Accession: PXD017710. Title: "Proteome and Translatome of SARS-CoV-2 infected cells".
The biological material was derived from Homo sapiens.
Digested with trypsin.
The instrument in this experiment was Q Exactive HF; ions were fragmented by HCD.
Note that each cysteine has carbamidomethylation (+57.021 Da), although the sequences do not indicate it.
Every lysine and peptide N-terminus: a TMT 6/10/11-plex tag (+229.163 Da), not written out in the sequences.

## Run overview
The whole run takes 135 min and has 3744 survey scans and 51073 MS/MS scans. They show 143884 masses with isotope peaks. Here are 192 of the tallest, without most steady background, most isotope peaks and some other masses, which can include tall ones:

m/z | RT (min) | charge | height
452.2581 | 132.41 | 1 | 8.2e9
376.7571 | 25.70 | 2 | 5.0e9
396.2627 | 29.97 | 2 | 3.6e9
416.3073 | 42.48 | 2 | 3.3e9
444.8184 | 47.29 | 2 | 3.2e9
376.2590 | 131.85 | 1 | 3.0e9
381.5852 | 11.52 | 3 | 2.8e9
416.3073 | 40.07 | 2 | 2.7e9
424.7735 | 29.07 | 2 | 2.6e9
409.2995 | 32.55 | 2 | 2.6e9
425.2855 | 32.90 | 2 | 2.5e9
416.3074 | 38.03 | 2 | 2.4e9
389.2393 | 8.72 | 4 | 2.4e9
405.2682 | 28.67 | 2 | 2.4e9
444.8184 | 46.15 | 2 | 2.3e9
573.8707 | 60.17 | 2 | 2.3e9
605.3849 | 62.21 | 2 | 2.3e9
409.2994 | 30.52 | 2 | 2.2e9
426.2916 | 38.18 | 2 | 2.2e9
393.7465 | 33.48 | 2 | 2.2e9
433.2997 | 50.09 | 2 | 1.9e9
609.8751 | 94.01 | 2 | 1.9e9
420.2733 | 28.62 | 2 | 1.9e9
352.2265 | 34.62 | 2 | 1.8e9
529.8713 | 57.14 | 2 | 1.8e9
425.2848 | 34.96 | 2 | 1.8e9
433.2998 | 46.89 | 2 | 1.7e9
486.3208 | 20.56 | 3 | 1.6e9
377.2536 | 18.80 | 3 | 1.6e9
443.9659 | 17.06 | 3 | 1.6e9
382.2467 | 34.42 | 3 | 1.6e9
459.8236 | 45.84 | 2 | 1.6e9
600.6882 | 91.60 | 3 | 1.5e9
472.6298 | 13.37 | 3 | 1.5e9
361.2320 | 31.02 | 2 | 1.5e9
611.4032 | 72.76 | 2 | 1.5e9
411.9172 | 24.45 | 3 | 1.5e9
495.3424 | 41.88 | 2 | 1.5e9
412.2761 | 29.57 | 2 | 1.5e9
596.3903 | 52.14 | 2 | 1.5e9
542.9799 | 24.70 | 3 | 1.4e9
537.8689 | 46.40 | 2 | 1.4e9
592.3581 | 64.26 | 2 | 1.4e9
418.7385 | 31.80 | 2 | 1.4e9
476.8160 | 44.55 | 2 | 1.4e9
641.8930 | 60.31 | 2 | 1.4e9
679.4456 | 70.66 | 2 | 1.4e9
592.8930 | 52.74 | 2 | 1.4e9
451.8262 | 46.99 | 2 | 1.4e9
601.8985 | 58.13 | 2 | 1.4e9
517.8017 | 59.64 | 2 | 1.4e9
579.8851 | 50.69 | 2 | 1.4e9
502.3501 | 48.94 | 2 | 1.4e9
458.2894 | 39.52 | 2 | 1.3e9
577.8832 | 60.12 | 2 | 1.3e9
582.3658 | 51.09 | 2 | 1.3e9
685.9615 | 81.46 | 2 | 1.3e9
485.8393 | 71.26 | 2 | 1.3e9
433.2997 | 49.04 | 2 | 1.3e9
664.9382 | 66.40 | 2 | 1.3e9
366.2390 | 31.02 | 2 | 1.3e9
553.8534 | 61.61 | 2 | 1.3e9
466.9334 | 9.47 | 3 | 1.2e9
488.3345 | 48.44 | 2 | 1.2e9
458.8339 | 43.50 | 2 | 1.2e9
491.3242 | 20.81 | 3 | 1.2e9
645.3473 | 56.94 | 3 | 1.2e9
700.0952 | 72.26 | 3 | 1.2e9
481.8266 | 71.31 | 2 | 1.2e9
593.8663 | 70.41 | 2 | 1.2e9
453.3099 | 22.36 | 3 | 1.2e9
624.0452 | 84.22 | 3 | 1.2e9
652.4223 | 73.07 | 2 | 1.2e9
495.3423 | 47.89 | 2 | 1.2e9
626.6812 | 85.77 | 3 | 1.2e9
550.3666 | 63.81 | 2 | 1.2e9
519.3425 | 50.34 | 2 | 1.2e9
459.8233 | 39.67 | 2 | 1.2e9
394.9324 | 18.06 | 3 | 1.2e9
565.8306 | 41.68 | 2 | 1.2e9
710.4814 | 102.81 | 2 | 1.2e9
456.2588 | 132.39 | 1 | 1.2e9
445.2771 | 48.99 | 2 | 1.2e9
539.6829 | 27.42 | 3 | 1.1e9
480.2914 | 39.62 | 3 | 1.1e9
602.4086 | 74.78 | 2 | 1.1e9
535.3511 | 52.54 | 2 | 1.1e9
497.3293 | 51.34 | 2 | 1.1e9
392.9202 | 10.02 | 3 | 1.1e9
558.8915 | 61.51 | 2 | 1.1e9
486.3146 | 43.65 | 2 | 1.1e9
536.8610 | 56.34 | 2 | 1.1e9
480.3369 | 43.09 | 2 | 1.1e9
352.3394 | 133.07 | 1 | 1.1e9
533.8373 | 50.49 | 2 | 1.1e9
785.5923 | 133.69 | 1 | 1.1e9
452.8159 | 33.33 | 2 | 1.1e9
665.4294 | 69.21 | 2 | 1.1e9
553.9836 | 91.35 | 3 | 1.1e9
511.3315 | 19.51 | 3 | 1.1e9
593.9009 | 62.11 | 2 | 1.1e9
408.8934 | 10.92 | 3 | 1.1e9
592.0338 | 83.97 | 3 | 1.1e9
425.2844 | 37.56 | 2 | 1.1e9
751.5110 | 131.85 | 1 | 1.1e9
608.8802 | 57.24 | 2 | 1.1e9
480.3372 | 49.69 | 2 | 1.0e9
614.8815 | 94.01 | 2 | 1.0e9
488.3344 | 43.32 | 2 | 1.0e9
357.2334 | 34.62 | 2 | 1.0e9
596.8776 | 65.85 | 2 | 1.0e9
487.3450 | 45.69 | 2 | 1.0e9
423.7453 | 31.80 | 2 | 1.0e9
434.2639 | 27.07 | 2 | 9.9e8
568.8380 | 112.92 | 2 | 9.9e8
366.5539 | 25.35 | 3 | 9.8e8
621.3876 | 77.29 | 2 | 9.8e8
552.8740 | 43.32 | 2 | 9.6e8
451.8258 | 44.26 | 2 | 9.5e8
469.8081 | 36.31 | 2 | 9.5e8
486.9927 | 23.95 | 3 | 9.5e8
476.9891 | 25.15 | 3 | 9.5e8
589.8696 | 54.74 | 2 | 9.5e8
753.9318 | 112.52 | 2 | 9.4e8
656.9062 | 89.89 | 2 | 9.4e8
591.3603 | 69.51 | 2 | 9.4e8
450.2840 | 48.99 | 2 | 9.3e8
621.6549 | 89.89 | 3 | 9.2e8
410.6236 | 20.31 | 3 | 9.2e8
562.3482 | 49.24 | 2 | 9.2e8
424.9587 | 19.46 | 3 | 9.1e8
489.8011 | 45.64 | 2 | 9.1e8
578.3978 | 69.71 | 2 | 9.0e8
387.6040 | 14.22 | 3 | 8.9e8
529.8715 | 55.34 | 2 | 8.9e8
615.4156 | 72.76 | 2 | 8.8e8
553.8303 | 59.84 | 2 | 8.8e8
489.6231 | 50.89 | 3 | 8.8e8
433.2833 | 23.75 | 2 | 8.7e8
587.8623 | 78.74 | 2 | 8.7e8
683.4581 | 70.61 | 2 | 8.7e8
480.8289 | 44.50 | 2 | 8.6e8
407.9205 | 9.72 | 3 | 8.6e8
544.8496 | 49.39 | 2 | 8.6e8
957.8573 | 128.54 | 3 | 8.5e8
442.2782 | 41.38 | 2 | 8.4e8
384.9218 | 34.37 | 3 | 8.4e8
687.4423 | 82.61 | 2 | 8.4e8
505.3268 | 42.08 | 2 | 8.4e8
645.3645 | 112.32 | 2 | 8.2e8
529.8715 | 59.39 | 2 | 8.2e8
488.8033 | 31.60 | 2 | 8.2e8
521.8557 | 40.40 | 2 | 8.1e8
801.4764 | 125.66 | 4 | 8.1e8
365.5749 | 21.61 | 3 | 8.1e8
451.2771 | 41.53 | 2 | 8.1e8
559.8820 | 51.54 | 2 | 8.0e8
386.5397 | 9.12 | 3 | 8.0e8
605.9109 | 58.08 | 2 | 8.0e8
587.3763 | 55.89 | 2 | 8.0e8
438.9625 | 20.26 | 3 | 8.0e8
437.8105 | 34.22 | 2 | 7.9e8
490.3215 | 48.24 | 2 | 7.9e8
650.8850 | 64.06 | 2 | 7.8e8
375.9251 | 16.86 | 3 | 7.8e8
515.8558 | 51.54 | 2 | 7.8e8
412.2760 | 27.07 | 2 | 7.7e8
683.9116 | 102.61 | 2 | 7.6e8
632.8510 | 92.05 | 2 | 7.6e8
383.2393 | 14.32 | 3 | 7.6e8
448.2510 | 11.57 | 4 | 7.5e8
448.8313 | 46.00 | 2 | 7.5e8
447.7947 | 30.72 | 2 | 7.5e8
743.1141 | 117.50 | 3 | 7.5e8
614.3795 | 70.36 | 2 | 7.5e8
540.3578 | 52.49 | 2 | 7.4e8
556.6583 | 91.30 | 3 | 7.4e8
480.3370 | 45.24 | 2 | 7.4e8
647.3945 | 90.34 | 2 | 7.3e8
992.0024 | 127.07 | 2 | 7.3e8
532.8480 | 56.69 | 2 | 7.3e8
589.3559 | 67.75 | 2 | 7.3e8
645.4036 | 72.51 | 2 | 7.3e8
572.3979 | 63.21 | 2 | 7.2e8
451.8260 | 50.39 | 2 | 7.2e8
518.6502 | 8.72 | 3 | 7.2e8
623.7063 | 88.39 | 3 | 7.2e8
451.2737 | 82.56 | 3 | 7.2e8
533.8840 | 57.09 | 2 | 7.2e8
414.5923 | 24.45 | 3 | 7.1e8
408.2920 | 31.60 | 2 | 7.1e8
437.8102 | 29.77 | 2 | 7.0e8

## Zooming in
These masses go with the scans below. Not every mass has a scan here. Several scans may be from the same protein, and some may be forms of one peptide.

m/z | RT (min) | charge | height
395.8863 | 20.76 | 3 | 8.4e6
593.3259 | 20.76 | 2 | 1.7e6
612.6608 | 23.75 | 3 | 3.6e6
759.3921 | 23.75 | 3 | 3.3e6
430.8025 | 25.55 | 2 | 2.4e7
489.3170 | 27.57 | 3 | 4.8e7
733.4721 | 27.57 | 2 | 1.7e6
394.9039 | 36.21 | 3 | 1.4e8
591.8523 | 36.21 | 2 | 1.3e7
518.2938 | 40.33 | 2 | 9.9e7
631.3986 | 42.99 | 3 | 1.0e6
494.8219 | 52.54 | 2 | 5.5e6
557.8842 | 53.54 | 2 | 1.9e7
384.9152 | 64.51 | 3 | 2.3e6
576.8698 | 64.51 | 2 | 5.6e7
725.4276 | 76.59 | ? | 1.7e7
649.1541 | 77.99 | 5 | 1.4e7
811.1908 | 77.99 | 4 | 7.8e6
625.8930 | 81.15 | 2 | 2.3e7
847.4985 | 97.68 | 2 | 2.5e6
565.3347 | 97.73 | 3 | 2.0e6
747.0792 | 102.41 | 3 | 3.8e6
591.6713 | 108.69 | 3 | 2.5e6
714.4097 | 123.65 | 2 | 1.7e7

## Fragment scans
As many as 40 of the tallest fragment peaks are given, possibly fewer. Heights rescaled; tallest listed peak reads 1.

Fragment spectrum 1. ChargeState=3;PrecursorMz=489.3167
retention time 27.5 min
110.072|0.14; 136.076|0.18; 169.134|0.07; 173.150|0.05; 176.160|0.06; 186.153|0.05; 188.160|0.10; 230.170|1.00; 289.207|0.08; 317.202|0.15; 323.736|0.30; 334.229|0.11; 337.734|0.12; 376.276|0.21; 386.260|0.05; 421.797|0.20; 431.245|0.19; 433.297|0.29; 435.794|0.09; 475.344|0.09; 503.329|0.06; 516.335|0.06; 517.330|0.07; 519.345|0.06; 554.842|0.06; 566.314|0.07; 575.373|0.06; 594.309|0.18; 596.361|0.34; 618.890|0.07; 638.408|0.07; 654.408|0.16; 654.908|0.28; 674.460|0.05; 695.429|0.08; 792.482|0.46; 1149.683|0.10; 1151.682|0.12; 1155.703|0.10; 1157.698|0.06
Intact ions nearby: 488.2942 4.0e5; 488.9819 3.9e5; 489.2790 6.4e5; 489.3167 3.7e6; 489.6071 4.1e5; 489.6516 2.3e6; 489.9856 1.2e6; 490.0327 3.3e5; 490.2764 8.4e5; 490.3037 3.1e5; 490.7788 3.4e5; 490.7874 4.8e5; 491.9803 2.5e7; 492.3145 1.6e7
Candidate: SKPVYGK - high, 99%
Source protein: Kynurenine--oxoglutarate transaminase 3 (KYAT3, Q6YP21)
Fragment ions: 376.276 [y1 +K], 433.297 [y2 +G], 596.361 [y3 +Y], 695.429 [y4 +V], 792.482 [y5 +P], 575.373 [y6²⁺ +K], 317.202 [b1 +S], 674.460 [b2 +K], 337.734 [b2²⁺], 386.260 [b3²⁺ +P], 435.794 [b4²⁺ +V], 517.330 [b5²⁺ +Y], 289.207 [a1], 136.076 [immonium Y], 230.170 [intact tag]

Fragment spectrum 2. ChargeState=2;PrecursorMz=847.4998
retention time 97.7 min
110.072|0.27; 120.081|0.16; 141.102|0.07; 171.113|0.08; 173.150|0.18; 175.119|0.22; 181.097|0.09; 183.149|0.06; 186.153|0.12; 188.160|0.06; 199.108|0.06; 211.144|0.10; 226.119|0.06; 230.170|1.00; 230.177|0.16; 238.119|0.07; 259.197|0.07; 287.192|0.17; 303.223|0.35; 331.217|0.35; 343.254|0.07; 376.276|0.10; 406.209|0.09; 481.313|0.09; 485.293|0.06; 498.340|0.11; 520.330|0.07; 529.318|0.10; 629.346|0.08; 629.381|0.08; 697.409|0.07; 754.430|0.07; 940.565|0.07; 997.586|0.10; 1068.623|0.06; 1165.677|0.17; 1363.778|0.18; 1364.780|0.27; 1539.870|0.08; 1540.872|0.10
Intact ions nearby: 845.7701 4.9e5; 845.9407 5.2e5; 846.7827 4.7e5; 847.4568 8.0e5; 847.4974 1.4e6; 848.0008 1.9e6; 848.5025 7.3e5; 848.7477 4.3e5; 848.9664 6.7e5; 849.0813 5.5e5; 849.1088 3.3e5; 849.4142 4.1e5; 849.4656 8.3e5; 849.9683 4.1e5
Candidate: TPTPAGPTIMPLIR - high, 99%
Source protein: KH domain-containing RNA-binding protein QKI (QKI, Q96PU8)
Fragment ions: 175.119 [y1 +R], 498.340 [y4 +PLI], 629.381 [y5 +M], 940.565 [y8 +PTI], 997.586 [y9 +G], 1068.623 [y10 +A], 1165.677 [y11 +P], 1363.778 [y13 +PT], 331.217 [b1 +T], 529.318 [b3 +PT], 697.409 [b5 +PA], 754.430 [b6 +G], 481.313 [y4-NH3], 303.223 [a1], 226.119 [internal-PAG], 230.170 [intact tag], 1364.780 [y13 isotope]

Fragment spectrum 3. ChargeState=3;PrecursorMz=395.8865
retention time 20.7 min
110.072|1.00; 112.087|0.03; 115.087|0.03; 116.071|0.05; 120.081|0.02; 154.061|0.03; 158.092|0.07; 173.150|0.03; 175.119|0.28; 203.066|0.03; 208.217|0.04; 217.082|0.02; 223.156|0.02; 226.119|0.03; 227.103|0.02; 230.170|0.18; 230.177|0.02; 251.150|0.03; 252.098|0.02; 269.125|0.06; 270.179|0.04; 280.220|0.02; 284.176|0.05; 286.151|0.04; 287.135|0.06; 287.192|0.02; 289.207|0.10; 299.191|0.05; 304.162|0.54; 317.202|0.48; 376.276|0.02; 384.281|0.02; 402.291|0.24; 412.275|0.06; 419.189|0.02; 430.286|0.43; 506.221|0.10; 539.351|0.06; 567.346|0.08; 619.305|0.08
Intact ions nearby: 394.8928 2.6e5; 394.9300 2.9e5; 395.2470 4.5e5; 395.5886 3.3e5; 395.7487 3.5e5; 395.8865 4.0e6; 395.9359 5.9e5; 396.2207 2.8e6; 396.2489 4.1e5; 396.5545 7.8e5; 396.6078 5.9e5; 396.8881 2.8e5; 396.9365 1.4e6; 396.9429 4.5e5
Candidate: SIHLSDER - high, 99%
Source protein: Prolow-density lipoprotein receptor-related protein 1 (LRP1, Q07954)
Fragment ions: 175.119 [y1 +R], 304.162 [y2 +E], 419.189 [y3 +D], 506.221 [y4 +S], 619.305 [y5 +L], 317.202 [b1 +S], 430.286 [b2 +I], 567.346 [b3 +H], 284.176 [b3²⁺], 158.092 [y1-NH3], 286.151 [y2-H2O], 287.135 [y2-NH3], 412.275 [b2-H2O], 289.207 [a1], 402.291 [a2], 539.351 [a3], 203.066 [internal-SD], 223.156 [internal-IH-CO], 251.150 [internal-IH], 110.072 [immonium H], 112.087 [immonium R-NH3], 230.170 [intact tag]

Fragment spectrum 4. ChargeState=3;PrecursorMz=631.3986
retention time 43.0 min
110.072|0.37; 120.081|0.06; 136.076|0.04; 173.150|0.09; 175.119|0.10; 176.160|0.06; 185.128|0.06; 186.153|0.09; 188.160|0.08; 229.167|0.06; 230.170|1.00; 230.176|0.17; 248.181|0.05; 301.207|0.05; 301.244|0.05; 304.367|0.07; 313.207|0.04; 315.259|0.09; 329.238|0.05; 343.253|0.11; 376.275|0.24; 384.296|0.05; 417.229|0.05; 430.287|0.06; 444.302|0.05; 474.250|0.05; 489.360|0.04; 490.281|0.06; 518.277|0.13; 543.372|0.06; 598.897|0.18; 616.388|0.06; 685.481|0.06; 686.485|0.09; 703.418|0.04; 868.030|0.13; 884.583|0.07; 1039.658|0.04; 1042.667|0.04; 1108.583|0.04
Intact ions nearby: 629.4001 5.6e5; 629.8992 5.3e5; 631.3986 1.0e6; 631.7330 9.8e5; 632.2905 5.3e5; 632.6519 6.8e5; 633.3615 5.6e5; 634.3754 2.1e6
Candidate: LTTASQTNIKK - fairly high, 90%
Source protein: U3 small nucleolar RNA-associated protein NOL7 (NOL7, Q9UMY1)
Fragment ions: 376.275 [y1 +K], 343.253 [b1 +L], 444.302 [b2 +T], 616.388 [b4 +TA], 703.418 [b5 +S], 315.259 [a1], 230.170 [intact tag]

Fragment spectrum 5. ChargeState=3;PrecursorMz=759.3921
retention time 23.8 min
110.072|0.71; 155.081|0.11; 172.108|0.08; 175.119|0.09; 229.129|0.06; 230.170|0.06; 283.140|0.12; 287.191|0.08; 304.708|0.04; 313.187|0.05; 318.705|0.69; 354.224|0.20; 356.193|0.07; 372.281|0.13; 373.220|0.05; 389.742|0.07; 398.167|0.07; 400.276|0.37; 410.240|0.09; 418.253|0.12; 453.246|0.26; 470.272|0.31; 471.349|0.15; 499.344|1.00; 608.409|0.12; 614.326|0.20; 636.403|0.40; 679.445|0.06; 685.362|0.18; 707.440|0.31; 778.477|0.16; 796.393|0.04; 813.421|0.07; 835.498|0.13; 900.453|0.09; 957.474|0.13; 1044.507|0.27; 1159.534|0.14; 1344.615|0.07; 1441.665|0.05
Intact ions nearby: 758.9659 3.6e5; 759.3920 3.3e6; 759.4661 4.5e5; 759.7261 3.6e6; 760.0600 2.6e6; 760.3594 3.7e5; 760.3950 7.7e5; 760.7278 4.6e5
Candidate: GLVHAAGPGQDSGSQAGSPPTR - high, 99%
Source protein: Mitochondrial potassium channel (CCDC51, Q96ER9)
Fragment ions: 175.119 [y1 +R], 373.220 [y3 +PT], 470.272 [y4 +P], 614.326 [y6 +GS], 685.362 [y7 +A], 813.421 [y8 +Q], 900.453 [y9 +S], 957.474 [y10 +G], 1044.507 [y11 +S], 1159.534 [y12 +D], 1344.615 [y14 +GQ], 1441.665 [y15 +P], 287.191 [b1 +G], 400.276 [b2 +L], 499.344 [b3 +V], 636.403 [b4 +H], 318.705 [b4²⁺], 707.440 [b5 +A], 354.224 [b5²⁺], 778.477 [b6 +A], 389.742 [b6²⁺], 835.498 [b7 +G], 418.253 [b7²⁺], 356.193 [y3-NH3], 453.246 [y4-NH3], 372.281 [a2], 471.349 [a3], 608.409 [a4], 679.445 [a5], 155.081 [internal-GP], 283.140 [internal-PGQ], 398.167 [internal-PGQD], 110.072 [immonium H], 230.170 [intact tag]

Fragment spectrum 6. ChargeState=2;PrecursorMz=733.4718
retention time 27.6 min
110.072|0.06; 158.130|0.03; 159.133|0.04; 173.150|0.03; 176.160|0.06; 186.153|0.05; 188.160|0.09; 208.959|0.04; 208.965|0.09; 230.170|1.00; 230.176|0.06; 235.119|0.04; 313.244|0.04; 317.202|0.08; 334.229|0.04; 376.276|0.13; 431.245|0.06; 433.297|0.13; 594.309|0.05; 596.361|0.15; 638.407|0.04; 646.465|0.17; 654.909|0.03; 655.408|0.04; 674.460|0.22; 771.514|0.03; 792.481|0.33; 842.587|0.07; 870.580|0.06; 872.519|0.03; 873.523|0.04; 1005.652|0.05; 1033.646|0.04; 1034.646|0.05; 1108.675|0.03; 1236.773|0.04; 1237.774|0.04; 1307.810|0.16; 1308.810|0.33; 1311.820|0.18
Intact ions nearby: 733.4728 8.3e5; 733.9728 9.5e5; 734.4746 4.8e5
The same neutral mass as scan 1, at another charge and at about the same time. The peaks in common include scan 1's b1, b2, y1, y2, y3 and y5.
Candidate: SKPVYGK - high, 99%
Source protein: Kynurenine--oxoglutarate transaminase 3 (KYAT3, Q6YP21)
Fragment ions: 376.276 [y1 +K], 433.297 [y2 +G], 596.361 [y3 +Y], 792.481 [y5 +PV], 317.202 [b1 +S], 674.460 [b2 +K], 771.514 [b3 +P], 870.580 [b4 +V], 1033.646 [b5 +Y], 646.465 [a2], 842.587 [a4], 1005.652 [a5], 230.170 [intact tag], 1034.646 [b5 isotope]

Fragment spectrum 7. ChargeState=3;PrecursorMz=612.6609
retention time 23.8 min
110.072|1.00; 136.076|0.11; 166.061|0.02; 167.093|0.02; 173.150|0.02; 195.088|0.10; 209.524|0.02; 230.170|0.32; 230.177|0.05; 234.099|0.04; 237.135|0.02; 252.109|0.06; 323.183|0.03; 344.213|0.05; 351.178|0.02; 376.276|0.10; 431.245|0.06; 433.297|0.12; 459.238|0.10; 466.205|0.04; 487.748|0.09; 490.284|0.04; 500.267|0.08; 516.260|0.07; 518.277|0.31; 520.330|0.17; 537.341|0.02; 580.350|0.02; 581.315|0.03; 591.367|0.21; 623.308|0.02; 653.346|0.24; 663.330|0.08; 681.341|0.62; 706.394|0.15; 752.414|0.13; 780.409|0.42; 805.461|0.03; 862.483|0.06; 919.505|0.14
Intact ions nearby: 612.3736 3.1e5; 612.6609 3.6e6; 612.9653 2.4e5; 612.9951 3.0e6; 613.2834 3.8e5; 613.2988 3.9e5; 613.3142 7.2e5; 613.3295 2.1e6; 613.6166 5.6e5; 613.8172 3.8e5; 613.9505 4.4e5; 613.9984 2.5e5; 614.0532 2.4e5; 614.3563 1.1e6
Candidate: NSSYVHGGVDASGK - high, 99%
Source protein: Ras GTPase-activating protein-binding protein 2 (G3BP2, Q9UN86)
Fragment ions: 376.276 [y1 +K], 433.297 [y2 +G], 520.330 [y3 +S], 591.367 [y4 +A], 706.394 [y5 +D], 805.461 [y6 +V], 862.483 [y7 +G], 919.505 [y8 +G], 344.213 [b1 +N], 431.245 [b2 +S], 518.277 [b3 +S], 681.341 [b4 +Y], 780.409 [b5 +V], 459.238 [b6²⁺ +H], 487.748 [b7²⁺ +G], 516.260 [b8²⁺ +G], 623.308 [b10²⁺ +VD], 500.267 [b3-H2O], 663.330 [b4-H2O], 490.284 [a3], 653.346 [a4], 752.414 [a5], 167.093 [internal-HG-CO], 195.088 [internal-HG], 237.135 [internal-VH], 252.109 [internal-HGG], 351.178 [internal-VHGG], 110.072 [immonium H], 136.076 [immonium Y], 230.170 [intact tag]

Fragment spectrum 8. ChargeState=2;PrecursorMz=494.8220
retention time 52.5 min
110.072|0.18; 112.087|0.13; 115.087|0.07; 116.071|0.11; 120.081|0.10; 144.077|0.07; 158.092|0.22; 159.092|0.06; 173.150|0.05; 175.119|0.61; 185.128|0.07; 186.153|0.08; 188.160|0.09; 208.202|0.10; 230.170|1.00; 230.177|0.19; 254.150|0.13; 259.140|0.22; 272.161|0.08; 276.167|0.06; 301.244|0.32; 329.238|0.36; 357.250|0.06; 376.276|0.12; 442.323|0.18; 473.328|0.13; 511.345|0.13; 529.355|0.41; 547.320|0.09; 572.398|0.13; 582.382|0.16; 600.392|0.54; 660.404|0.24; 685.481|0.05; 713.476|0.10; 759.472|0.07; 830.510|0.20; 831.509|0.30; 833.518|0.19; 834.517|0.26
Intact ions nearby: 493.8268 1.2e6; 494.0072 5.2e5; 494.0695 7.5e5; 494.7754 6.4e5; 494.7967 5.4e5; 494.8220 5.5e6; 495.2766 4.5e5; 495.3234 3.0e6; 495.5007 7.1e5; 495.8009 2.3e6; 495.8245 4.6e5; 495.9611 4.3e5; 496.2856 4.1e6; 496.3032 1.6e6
Candidate: VLSAITR - high, 99%
Source protein: Peroxisomal ATPase PEX6 (PEX6, Q13608)
Fragment ions: 175.119 [y1 +R], 276.167 [y2 +T], 547.320 [y5 +SAI], 660.404 [y6 +L], 329.238 [b1 +V], 442.323 [b2 +L], 529.355 [b3 +S], 600.392 [b4 +A], 713.476 [b5 +I], 158.092 [y1-NH3], 259.140 [y2-NH3], 511.345 [b3-H2O], 582.382 [b4-H2O], 301.244 [a1], 572.398 [a4], 685.481 [a5], 185.128 [internal-AI], 254.150 [internal-LSA-H2O], 272.161 [internal-LSA], 112.087 [immonium R-NH3], 230.170 [intact tag]

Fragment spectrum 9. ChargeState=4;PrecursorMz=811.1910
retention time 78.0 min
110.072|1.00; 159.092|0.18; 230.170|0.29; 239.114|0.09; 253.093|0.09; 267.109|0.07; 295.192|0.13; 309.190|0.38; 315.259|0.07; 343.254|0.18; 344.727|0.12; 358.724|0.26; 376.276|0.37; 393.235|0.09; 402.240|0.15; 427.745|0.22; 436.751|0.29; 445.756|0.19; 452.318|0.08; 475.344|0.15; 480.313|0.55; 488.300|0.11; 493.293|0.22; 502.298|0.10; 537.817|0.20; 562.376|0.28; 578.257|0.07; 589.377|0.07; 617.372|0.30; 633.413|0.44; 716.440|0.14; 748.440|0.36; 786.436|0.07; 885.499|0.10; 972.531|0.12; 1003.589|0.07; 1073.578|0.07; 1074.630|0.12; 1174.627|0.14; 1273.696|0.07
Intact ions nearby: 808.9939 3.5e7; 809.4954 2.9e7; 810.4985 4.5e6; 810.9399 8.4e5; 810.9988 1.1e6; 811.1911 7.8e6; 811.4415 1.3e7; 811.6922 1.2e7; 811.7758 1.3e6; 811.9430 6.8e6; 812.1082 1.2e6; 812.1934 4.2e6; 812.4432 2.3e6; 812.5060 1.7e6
Candidate: LHHVSSLAWLDEHTLVTTSHDASVK - high, 99%
Source protein: WD repeat-containing protein 1 (WDR1, O75083)
Fragment ions: 376.276 [y1 +K], 475.344 [y2 +V], 562.376 [y3 +S], 633.413 [y4 +A], 748.440 [y5 +D], 885.499 [y6 +H], 972.531 [y7 +S], 1073.578 [y8 +T], 1174.627 [y9 +T], 1273.696 [y10 +V], 343.254 [b1 +L], 480.313 [b2 +H], 617.372 [b3 +H], 309.190 [b3²⁺], 716.440 [b4 +V], 358.724 [b4²⁺], 402.240 [b5²⁺ +S], 445.756 [b6²⁺ +S], 1003.589 [b7 +L], 502.298 [b7²⁺], 1074.630 [b8 +A], 537.817 [b8²⁺], 393.235 [b5-H2O²⁺], 436.751 [b6-H2O²⁺], 493.293 [b7-H2O²⁺], 315.259 [a1], 452.318 [a2], 589.377 [a3], 239.114 [internal-HT], 253.093 [internal-HD], 267.109 [internal-EH], 110.072 [immonium H], 159.092 [immonium W], 230.170 [intact tag]

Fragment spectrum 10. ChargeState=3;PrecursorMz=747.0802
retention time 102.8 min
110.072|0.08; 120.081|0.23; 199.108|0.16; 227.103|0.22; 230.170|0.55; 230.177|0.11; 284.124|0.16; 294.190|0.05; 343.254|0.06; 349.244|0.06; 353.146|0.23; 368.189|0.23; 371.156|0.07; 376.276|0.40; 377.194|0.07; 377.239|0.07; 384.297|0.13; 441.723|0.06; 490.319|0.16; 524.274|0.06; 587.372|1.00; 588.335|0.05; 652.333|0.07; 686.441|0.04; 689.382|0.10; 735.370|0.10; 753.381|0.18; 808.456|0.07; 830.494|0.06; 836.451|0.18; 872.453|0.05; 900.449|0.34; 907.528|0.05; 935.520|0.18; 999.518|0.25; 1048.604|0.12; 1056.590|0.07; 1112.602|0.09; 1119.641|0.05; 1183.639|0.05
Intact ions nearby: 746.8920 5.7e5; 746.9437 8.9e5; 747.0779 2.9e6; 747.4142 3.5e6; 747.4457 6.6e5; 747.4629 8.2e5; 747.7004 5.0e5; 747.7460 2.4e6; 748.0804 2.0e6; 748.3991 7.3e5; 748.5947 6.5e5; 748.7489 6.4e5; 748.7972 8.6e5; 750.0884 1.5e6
Candidate: FM[Oxidation]QTFVLAPEGSVPNK - high, 99%
Source protein: Ras GTPase-activating protein-binding protein 2 (G3BP2, Q9UN86)
Fragment ions: 376.276 [y1 +K], 490.319 [y2 +N], 587.372 [y3 +P], 294.190 [y3²⁺], 686.441 [y4 +V], 830.494 [y6 +GS], 1056.590 [y8 +PE], 377.239 [b1 +F], 524.274 [b2 +M[Oxidation]], 652.333 [b3 +Q], 753.381 [b4 +T], 900.449 [b5 +F], 999.518 [b6 +V], 1112.602 [b7 +L], 1183.639 [b8 +A], 588.335 [b3-CH4SO], 689.382 [b4-CH4SO], 735.370 [b4-H2O], 836.451 [b5-CH4SO], 935.520 [b6-CH4SO], 1048.604 [b7-CH4SO], 1119.641 [b8-CH4SO], 349.244 [a1], 872.453 [a5], 199.108 [internal-PE-CO], 227.103 [internal-PE], 284.124 [internal-PEG], 371.156 [internal-PEGS], 120.081 [immonium F], 230.170 [intact tag]

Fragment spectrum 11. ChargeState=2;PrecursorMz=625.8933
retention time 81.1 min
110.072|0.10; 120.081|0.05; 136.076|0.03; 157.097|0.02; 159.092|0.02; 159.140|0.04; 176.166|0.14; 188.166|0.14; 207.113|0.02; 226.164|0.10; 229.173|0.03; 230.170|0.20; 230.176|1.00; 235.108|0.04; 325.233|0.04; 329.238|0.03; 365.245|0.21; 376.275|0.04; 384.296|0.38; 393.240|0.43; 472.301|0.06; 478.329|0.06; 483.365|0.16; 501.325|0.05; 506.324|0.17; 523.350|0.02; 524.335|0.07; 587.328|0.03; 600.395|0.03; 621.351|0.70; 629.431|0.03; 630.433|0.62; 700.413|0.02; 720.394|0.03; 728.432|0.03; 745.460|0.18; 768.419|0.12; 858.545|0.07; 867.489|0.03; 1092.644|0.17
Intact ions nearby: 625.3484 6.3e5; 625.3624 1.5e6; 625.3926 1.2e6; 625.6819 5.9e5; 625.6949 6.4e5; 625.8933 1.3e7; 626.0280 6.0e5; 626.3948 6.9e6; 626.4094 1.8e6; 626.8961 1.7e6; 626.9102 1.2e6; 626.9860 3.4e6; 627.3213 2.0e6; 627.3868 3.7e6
Candidate: no confident match

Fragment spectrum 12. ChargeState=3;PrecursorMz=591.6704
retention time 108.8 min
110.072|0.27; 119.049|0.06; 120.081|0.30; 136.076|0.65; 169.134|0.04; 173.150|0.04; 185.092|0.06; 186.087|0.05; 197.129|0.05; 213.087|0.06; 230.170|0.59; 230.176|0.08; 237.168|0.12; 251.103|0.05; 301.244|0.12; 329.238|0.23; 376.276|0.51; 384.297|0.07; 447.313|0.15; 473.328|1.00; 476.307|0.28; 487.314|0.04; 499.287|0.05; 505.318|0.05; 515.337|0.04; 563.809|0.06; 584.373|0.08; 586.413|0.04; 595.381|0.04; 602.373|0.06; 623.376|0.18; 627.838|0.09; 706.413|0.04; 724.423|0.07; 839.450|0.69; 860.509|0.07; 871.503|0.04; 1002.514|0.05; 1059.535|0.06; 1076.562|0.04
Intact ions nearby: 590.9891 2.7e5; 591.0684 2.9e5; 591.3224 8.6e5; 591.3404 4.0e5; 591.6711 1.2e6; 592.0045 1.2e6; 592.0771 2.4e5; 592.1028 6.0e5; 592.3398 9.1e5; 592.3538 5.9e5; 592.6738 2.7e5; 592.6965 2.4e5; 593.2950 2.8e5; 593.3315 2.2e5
Candidate: VFFTDYGQIPK - high, 99%
Source protein: Prolow-density lipoprotein receptor-related protein 1 (LRP1, Q07954)
Fragment ions: 376.276 [y1 +K], 473.328 [y2 +P], 237.168 [y2²⁺], 586.413 [y3 +I], 329.238 [b1 +V], 476.307 [b2 +F], 623.376 [b3 +F], 724.423 [b4 +T], 839.450 [b5 +D], 1002.514 [b6 +Y], 1059.535 [b7 +G], 706.413 [b4-H2O], 301.244 [a1], 595.381 [a3], 186.087 [internal-GQ], 120.081 [immonium F], 136.076 [immonium Y], 230.170 [intact tag]

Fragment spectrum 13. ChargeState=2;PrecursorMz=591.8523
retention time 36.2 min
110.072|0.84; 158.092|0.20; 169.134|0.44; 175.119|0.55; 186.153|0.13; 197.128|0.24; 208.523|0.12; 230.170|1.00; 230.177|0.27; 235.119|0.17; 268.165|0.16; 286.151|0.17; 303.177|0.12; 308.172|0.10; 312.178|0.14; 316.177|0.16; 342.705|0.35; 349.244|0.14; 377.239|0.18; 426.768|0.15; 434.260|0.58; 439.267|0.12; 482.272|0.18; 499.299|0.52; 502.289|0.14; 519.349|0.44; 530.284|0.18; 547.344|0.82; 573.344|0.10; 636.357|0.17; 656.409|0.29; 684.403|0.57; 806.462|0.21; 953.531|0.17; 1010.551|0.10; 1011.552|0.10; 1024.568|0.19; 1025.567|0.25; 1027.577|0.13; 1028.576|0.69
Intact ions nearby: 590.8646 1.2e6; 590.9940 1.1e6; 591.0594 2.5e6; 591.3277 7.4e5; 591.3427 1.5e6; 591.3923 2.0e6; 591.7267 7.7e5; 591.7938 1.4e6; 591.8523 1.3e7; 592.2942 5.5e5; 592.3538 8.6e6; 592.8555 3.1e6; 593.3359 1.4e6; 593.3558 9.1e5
Candidate: FGIHPVAGR - high, 99%
Source protein: NAD(P) transhydrogenase, mitochondrial (NNT, Q13423)
Fragment ions: 175.119 [y1 +R], 303.177 [y3 +AG], 499.299 [y5 +PV], 636.357 [y6 +H], 806.462 [y8 +GI], 377.239 [b1 +F], 434.260 [b2 +G], 547.344 [b3 +I], 684.403 [b4 +H], 342.705 [b4²⁺], 158.092 [y1-NH3], 286.151 [y3-NH3], 482.272 [y5-NH3], 349.244 [a1], 519.349 [a3], 656.409 [a4], 169.134 [internal-PV-CO], 197.128 [internal-PV], 235.119 [internal-HP], 268.165 [internal-PVA], 308.172 [internal-GIH], 110.072 [immonium H], 230.170 [intact tag]

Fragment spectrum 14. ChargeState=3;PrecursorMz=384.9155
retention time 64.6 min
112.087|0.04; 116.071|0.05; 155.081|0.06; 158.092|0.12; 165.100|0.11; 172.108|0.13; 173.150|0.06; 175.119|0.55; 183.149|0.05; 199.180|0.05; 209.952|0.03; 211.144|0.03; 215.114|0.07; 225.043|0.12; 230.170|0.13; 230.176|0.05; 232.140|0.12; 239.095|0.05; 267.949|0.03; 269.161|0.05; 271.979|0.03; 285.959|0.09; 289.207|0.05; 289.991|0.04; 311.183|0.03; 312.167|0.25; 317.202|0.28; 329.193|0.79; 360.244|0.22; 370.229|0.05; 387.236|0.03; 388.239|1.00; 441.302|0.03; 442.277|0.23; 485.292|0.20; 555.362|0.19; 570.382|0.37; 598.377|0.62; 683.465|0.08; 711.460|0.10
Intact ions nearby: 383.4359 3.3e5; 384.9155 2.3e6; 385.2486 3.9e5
Candidate: SAPLLLPGR - high, 99%
Source protein: NAD(P) transhydrogenase, mitochondrial (NNT, Q13423)
Fragment ions: 175.119 [y1 +R], 232.140 [y2 +G], 329.193 [y3 +P], 165.100 [y3²⁺], 442.277 [y4 +L], 555.362 [y5 +L], 317.202 [b1 +S], 388.239 [b2 +A], 485.292 [b3 +P], 598.377 [b4 +L], 711.460 [b5 +L], 158.092 [y1-NH3], 215.114 [y2-NH3], 311.183 [y3-H2O], 312.167 [y3-NH3], 370.229 [b2-H2O], 289.207 [a1], 360.244 [a2], 570.382 [a4], 683.465 [a5], 155.081 [internal-PG], 183.149 [internal-PL-CO], 211.144 [internal-PL], 112.087 [immonium R-NH3], 230.170 [intact tag]

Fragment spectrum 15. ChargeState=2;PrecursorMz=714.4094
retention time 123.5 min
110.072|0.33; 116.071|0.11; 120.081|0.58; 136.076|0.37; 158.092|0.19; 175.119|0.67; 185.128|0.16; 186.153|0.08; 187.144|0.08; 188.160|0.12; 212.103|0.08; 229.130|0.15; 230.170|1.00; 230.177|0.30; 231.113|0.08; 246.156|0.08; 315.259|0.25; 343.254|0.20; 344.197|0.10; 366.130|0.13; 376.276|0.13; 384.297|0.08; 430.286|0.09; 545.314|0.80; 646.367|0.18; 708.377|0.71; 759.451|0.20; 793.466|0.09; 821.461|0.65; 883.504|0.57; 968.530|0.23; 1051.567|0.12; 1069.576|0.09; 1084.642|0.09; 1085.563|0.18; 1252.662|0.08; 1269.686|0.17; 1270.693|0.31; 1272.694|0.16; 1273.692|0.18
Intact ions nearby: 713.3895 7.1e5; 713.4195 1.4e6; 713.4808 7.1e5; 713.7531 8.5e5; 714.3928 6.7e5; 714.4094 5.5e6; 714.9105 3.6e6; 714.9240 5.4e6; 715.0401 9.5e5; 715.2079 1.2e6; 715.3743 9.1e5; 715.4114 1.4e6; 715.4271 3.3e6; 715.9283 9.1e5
Candidate: LSDYLFTLAR - high, 99%
Source protein: Corrinoid adenosyltransferase MMAB (MMAB, Q96EY8)
Fragment ions: 175.119 [y1 +R], 246.156 [y2 +A], 883.504 [y7], 1085.563 [y9 +SD], 343.254 [b1 +L], 430.286 [b2 +S], 545.314 [b3 +D], 708.377 [b4 +Y], 821.461 [b5 +L], 968.530 [b6 +F], 1069.576 [b7 +T], 158.092 [y1-NH3], 229.130 [y2-NH3], 1051.567 [b7-H2O], 315.259 [a1], 793.466 [a5], 185.128 [internal-LA], 366.130 [internal-SDY], 120.081 [immonium F], 136.076 [immonium Y], 230.170 [intact tag]

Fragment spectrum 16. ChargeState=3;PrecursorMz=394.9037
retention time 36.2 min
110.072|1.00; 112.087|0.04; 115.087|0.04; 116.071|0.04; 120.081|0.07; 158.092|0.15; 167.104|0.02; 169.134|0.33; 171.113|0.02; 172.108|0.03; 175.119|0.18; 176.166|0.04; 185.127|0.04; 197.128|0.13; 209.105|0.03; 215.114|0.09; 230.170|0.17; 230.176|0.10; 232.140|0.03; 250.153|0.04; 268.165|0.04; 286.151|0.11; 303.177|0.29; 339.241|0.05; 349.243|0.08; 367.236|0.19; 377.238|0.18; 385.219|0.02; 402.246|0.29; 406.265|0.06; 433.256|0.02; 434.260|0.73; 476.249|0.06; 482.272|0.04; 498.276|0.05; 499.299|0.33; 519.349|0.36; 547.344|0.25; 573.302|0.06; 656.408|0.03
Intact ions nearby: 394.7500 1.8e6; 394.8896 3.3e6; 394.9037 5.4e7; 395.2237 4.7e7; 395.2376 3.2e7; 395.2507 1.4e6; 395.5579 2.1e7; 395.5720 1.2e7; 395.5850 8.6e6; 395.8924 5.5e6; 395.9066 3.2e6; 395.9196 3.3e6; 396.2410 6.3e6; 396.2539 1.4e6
Same neutral mass as scan 13, at another charge and at about the same time. The peaks in common include scan 13's b1, b2, b3, y1, y3 and y5.
Candidate: FGIHPVAGR - high, 99%
Source protein: NAD(P) transhydrogenase, mitochondrial (NNT, Q13423)
Fragment ions: 175.119 [y1 +R], 232.140 [y2 +G], 303.177 [y3 +A], 402.246 [y4 +V], 499.299 [y5 +P], 250.153 [y5²⁺], 377.238 [b1 +F], 434.260 [b2 +G], 547.344 [b3 +I], 158.092 [y1-NH3], 215.114 [y2-NH3], 286.151 [y3-NH3], 385.219 [y4-NH3], 482.272 [y5-NH3], 349.243 [a1], 406.265 [a2], 519.349 [a3], 169.134 [internal-PV-CO], 171.113 [internal-GI], 197.128 [internal-PV], 268.165 [internal-PVA], 110.072 [immonium H], 112.087 [immonium R-NH3], 120.081 [immonium F], 230.170 [intact tag]

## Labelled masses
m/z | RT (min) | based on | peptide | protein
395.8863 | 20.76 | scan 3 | SIHLSDER | LRP1
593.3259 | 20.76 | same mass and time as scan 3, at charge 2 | SIHLSDER | LRP1
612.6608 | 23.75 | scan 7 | NSSYVHGGVDASGK | G3BP2
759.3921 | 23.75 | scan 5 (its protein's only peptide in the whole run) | GLVHAAGPGQDSGSQAGSPPTR | CCDC51 (rests on one peptide)
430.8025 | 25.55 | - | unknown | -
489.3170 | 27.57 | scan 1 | SKPVYGK | KYAT3
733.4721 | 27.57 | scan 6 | SKPVYGK | KYAT3
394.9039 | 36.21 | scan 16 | FGIHPVAGR | NNT
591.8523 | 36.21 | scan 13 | FGIHPVAGR | NNT
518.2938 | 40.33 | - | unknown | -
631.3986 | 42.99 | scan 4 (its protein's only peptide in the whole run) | LTTASQTNIKK | NOL7 (rests on one peptide)
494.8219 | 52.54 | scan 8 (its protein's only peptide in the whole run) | VLSAITR | PEX6 (rests on one peptide)
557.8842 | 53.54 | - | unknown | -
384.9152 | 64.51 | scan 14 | SAPLLLPGR | NNT
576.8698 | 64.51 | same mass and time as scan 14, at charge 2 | SAPLLLPGR | NNT
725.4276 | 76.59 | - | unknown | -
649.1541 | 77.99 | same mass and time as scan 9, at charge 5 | LHHVSSLAWLDEHTLVTTSHDASVK | WDR1
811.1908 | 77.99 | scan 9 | LHHVSSLAWLDEHTLVTTSHDASVK | WDR1
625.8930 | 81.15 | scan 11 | unknown | -
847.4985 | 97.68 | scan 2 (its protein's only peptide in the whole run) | TPTPAGPTIMPLIR | QKI (rests on one peptide)
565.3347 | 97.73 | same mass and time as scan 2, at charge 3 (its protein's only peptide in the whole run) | TPTPAGPTIMPLIR | QKI (rests on one peptide)
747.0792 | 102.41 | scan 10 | FM[Oxidation]QTFVLAPEGSVPNK | G3BP2
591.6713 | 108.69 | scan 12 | VFFTDYGQIPK | LRP1
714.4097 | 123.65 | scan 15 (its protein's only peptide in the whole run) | LSDYLFTLAR | MMAB (rests on one peptide)

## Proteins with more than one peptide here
- Scans 3 and 12: 2 peptides of Prolow-density lipoprotein receptor-related protein 1 (LRP1, Q07954). These scans cover residues 337-347 and 2211-2218 of its 4544 residues.
- Scans 7 and 10: 2 peptides of Ras GTPase-activating protein-binding protein 2 (G3BP2, Q9UN86). These scans cover residues 37-50 and 108-123 of its 482 residues.
- Scans 13, 14 and 16: 2 peptides of NAD(P) transhydrogenase, mitochondrial (NNT, Q13423). These scans cover residues 769-777 and 960-968 of its 1086 residues.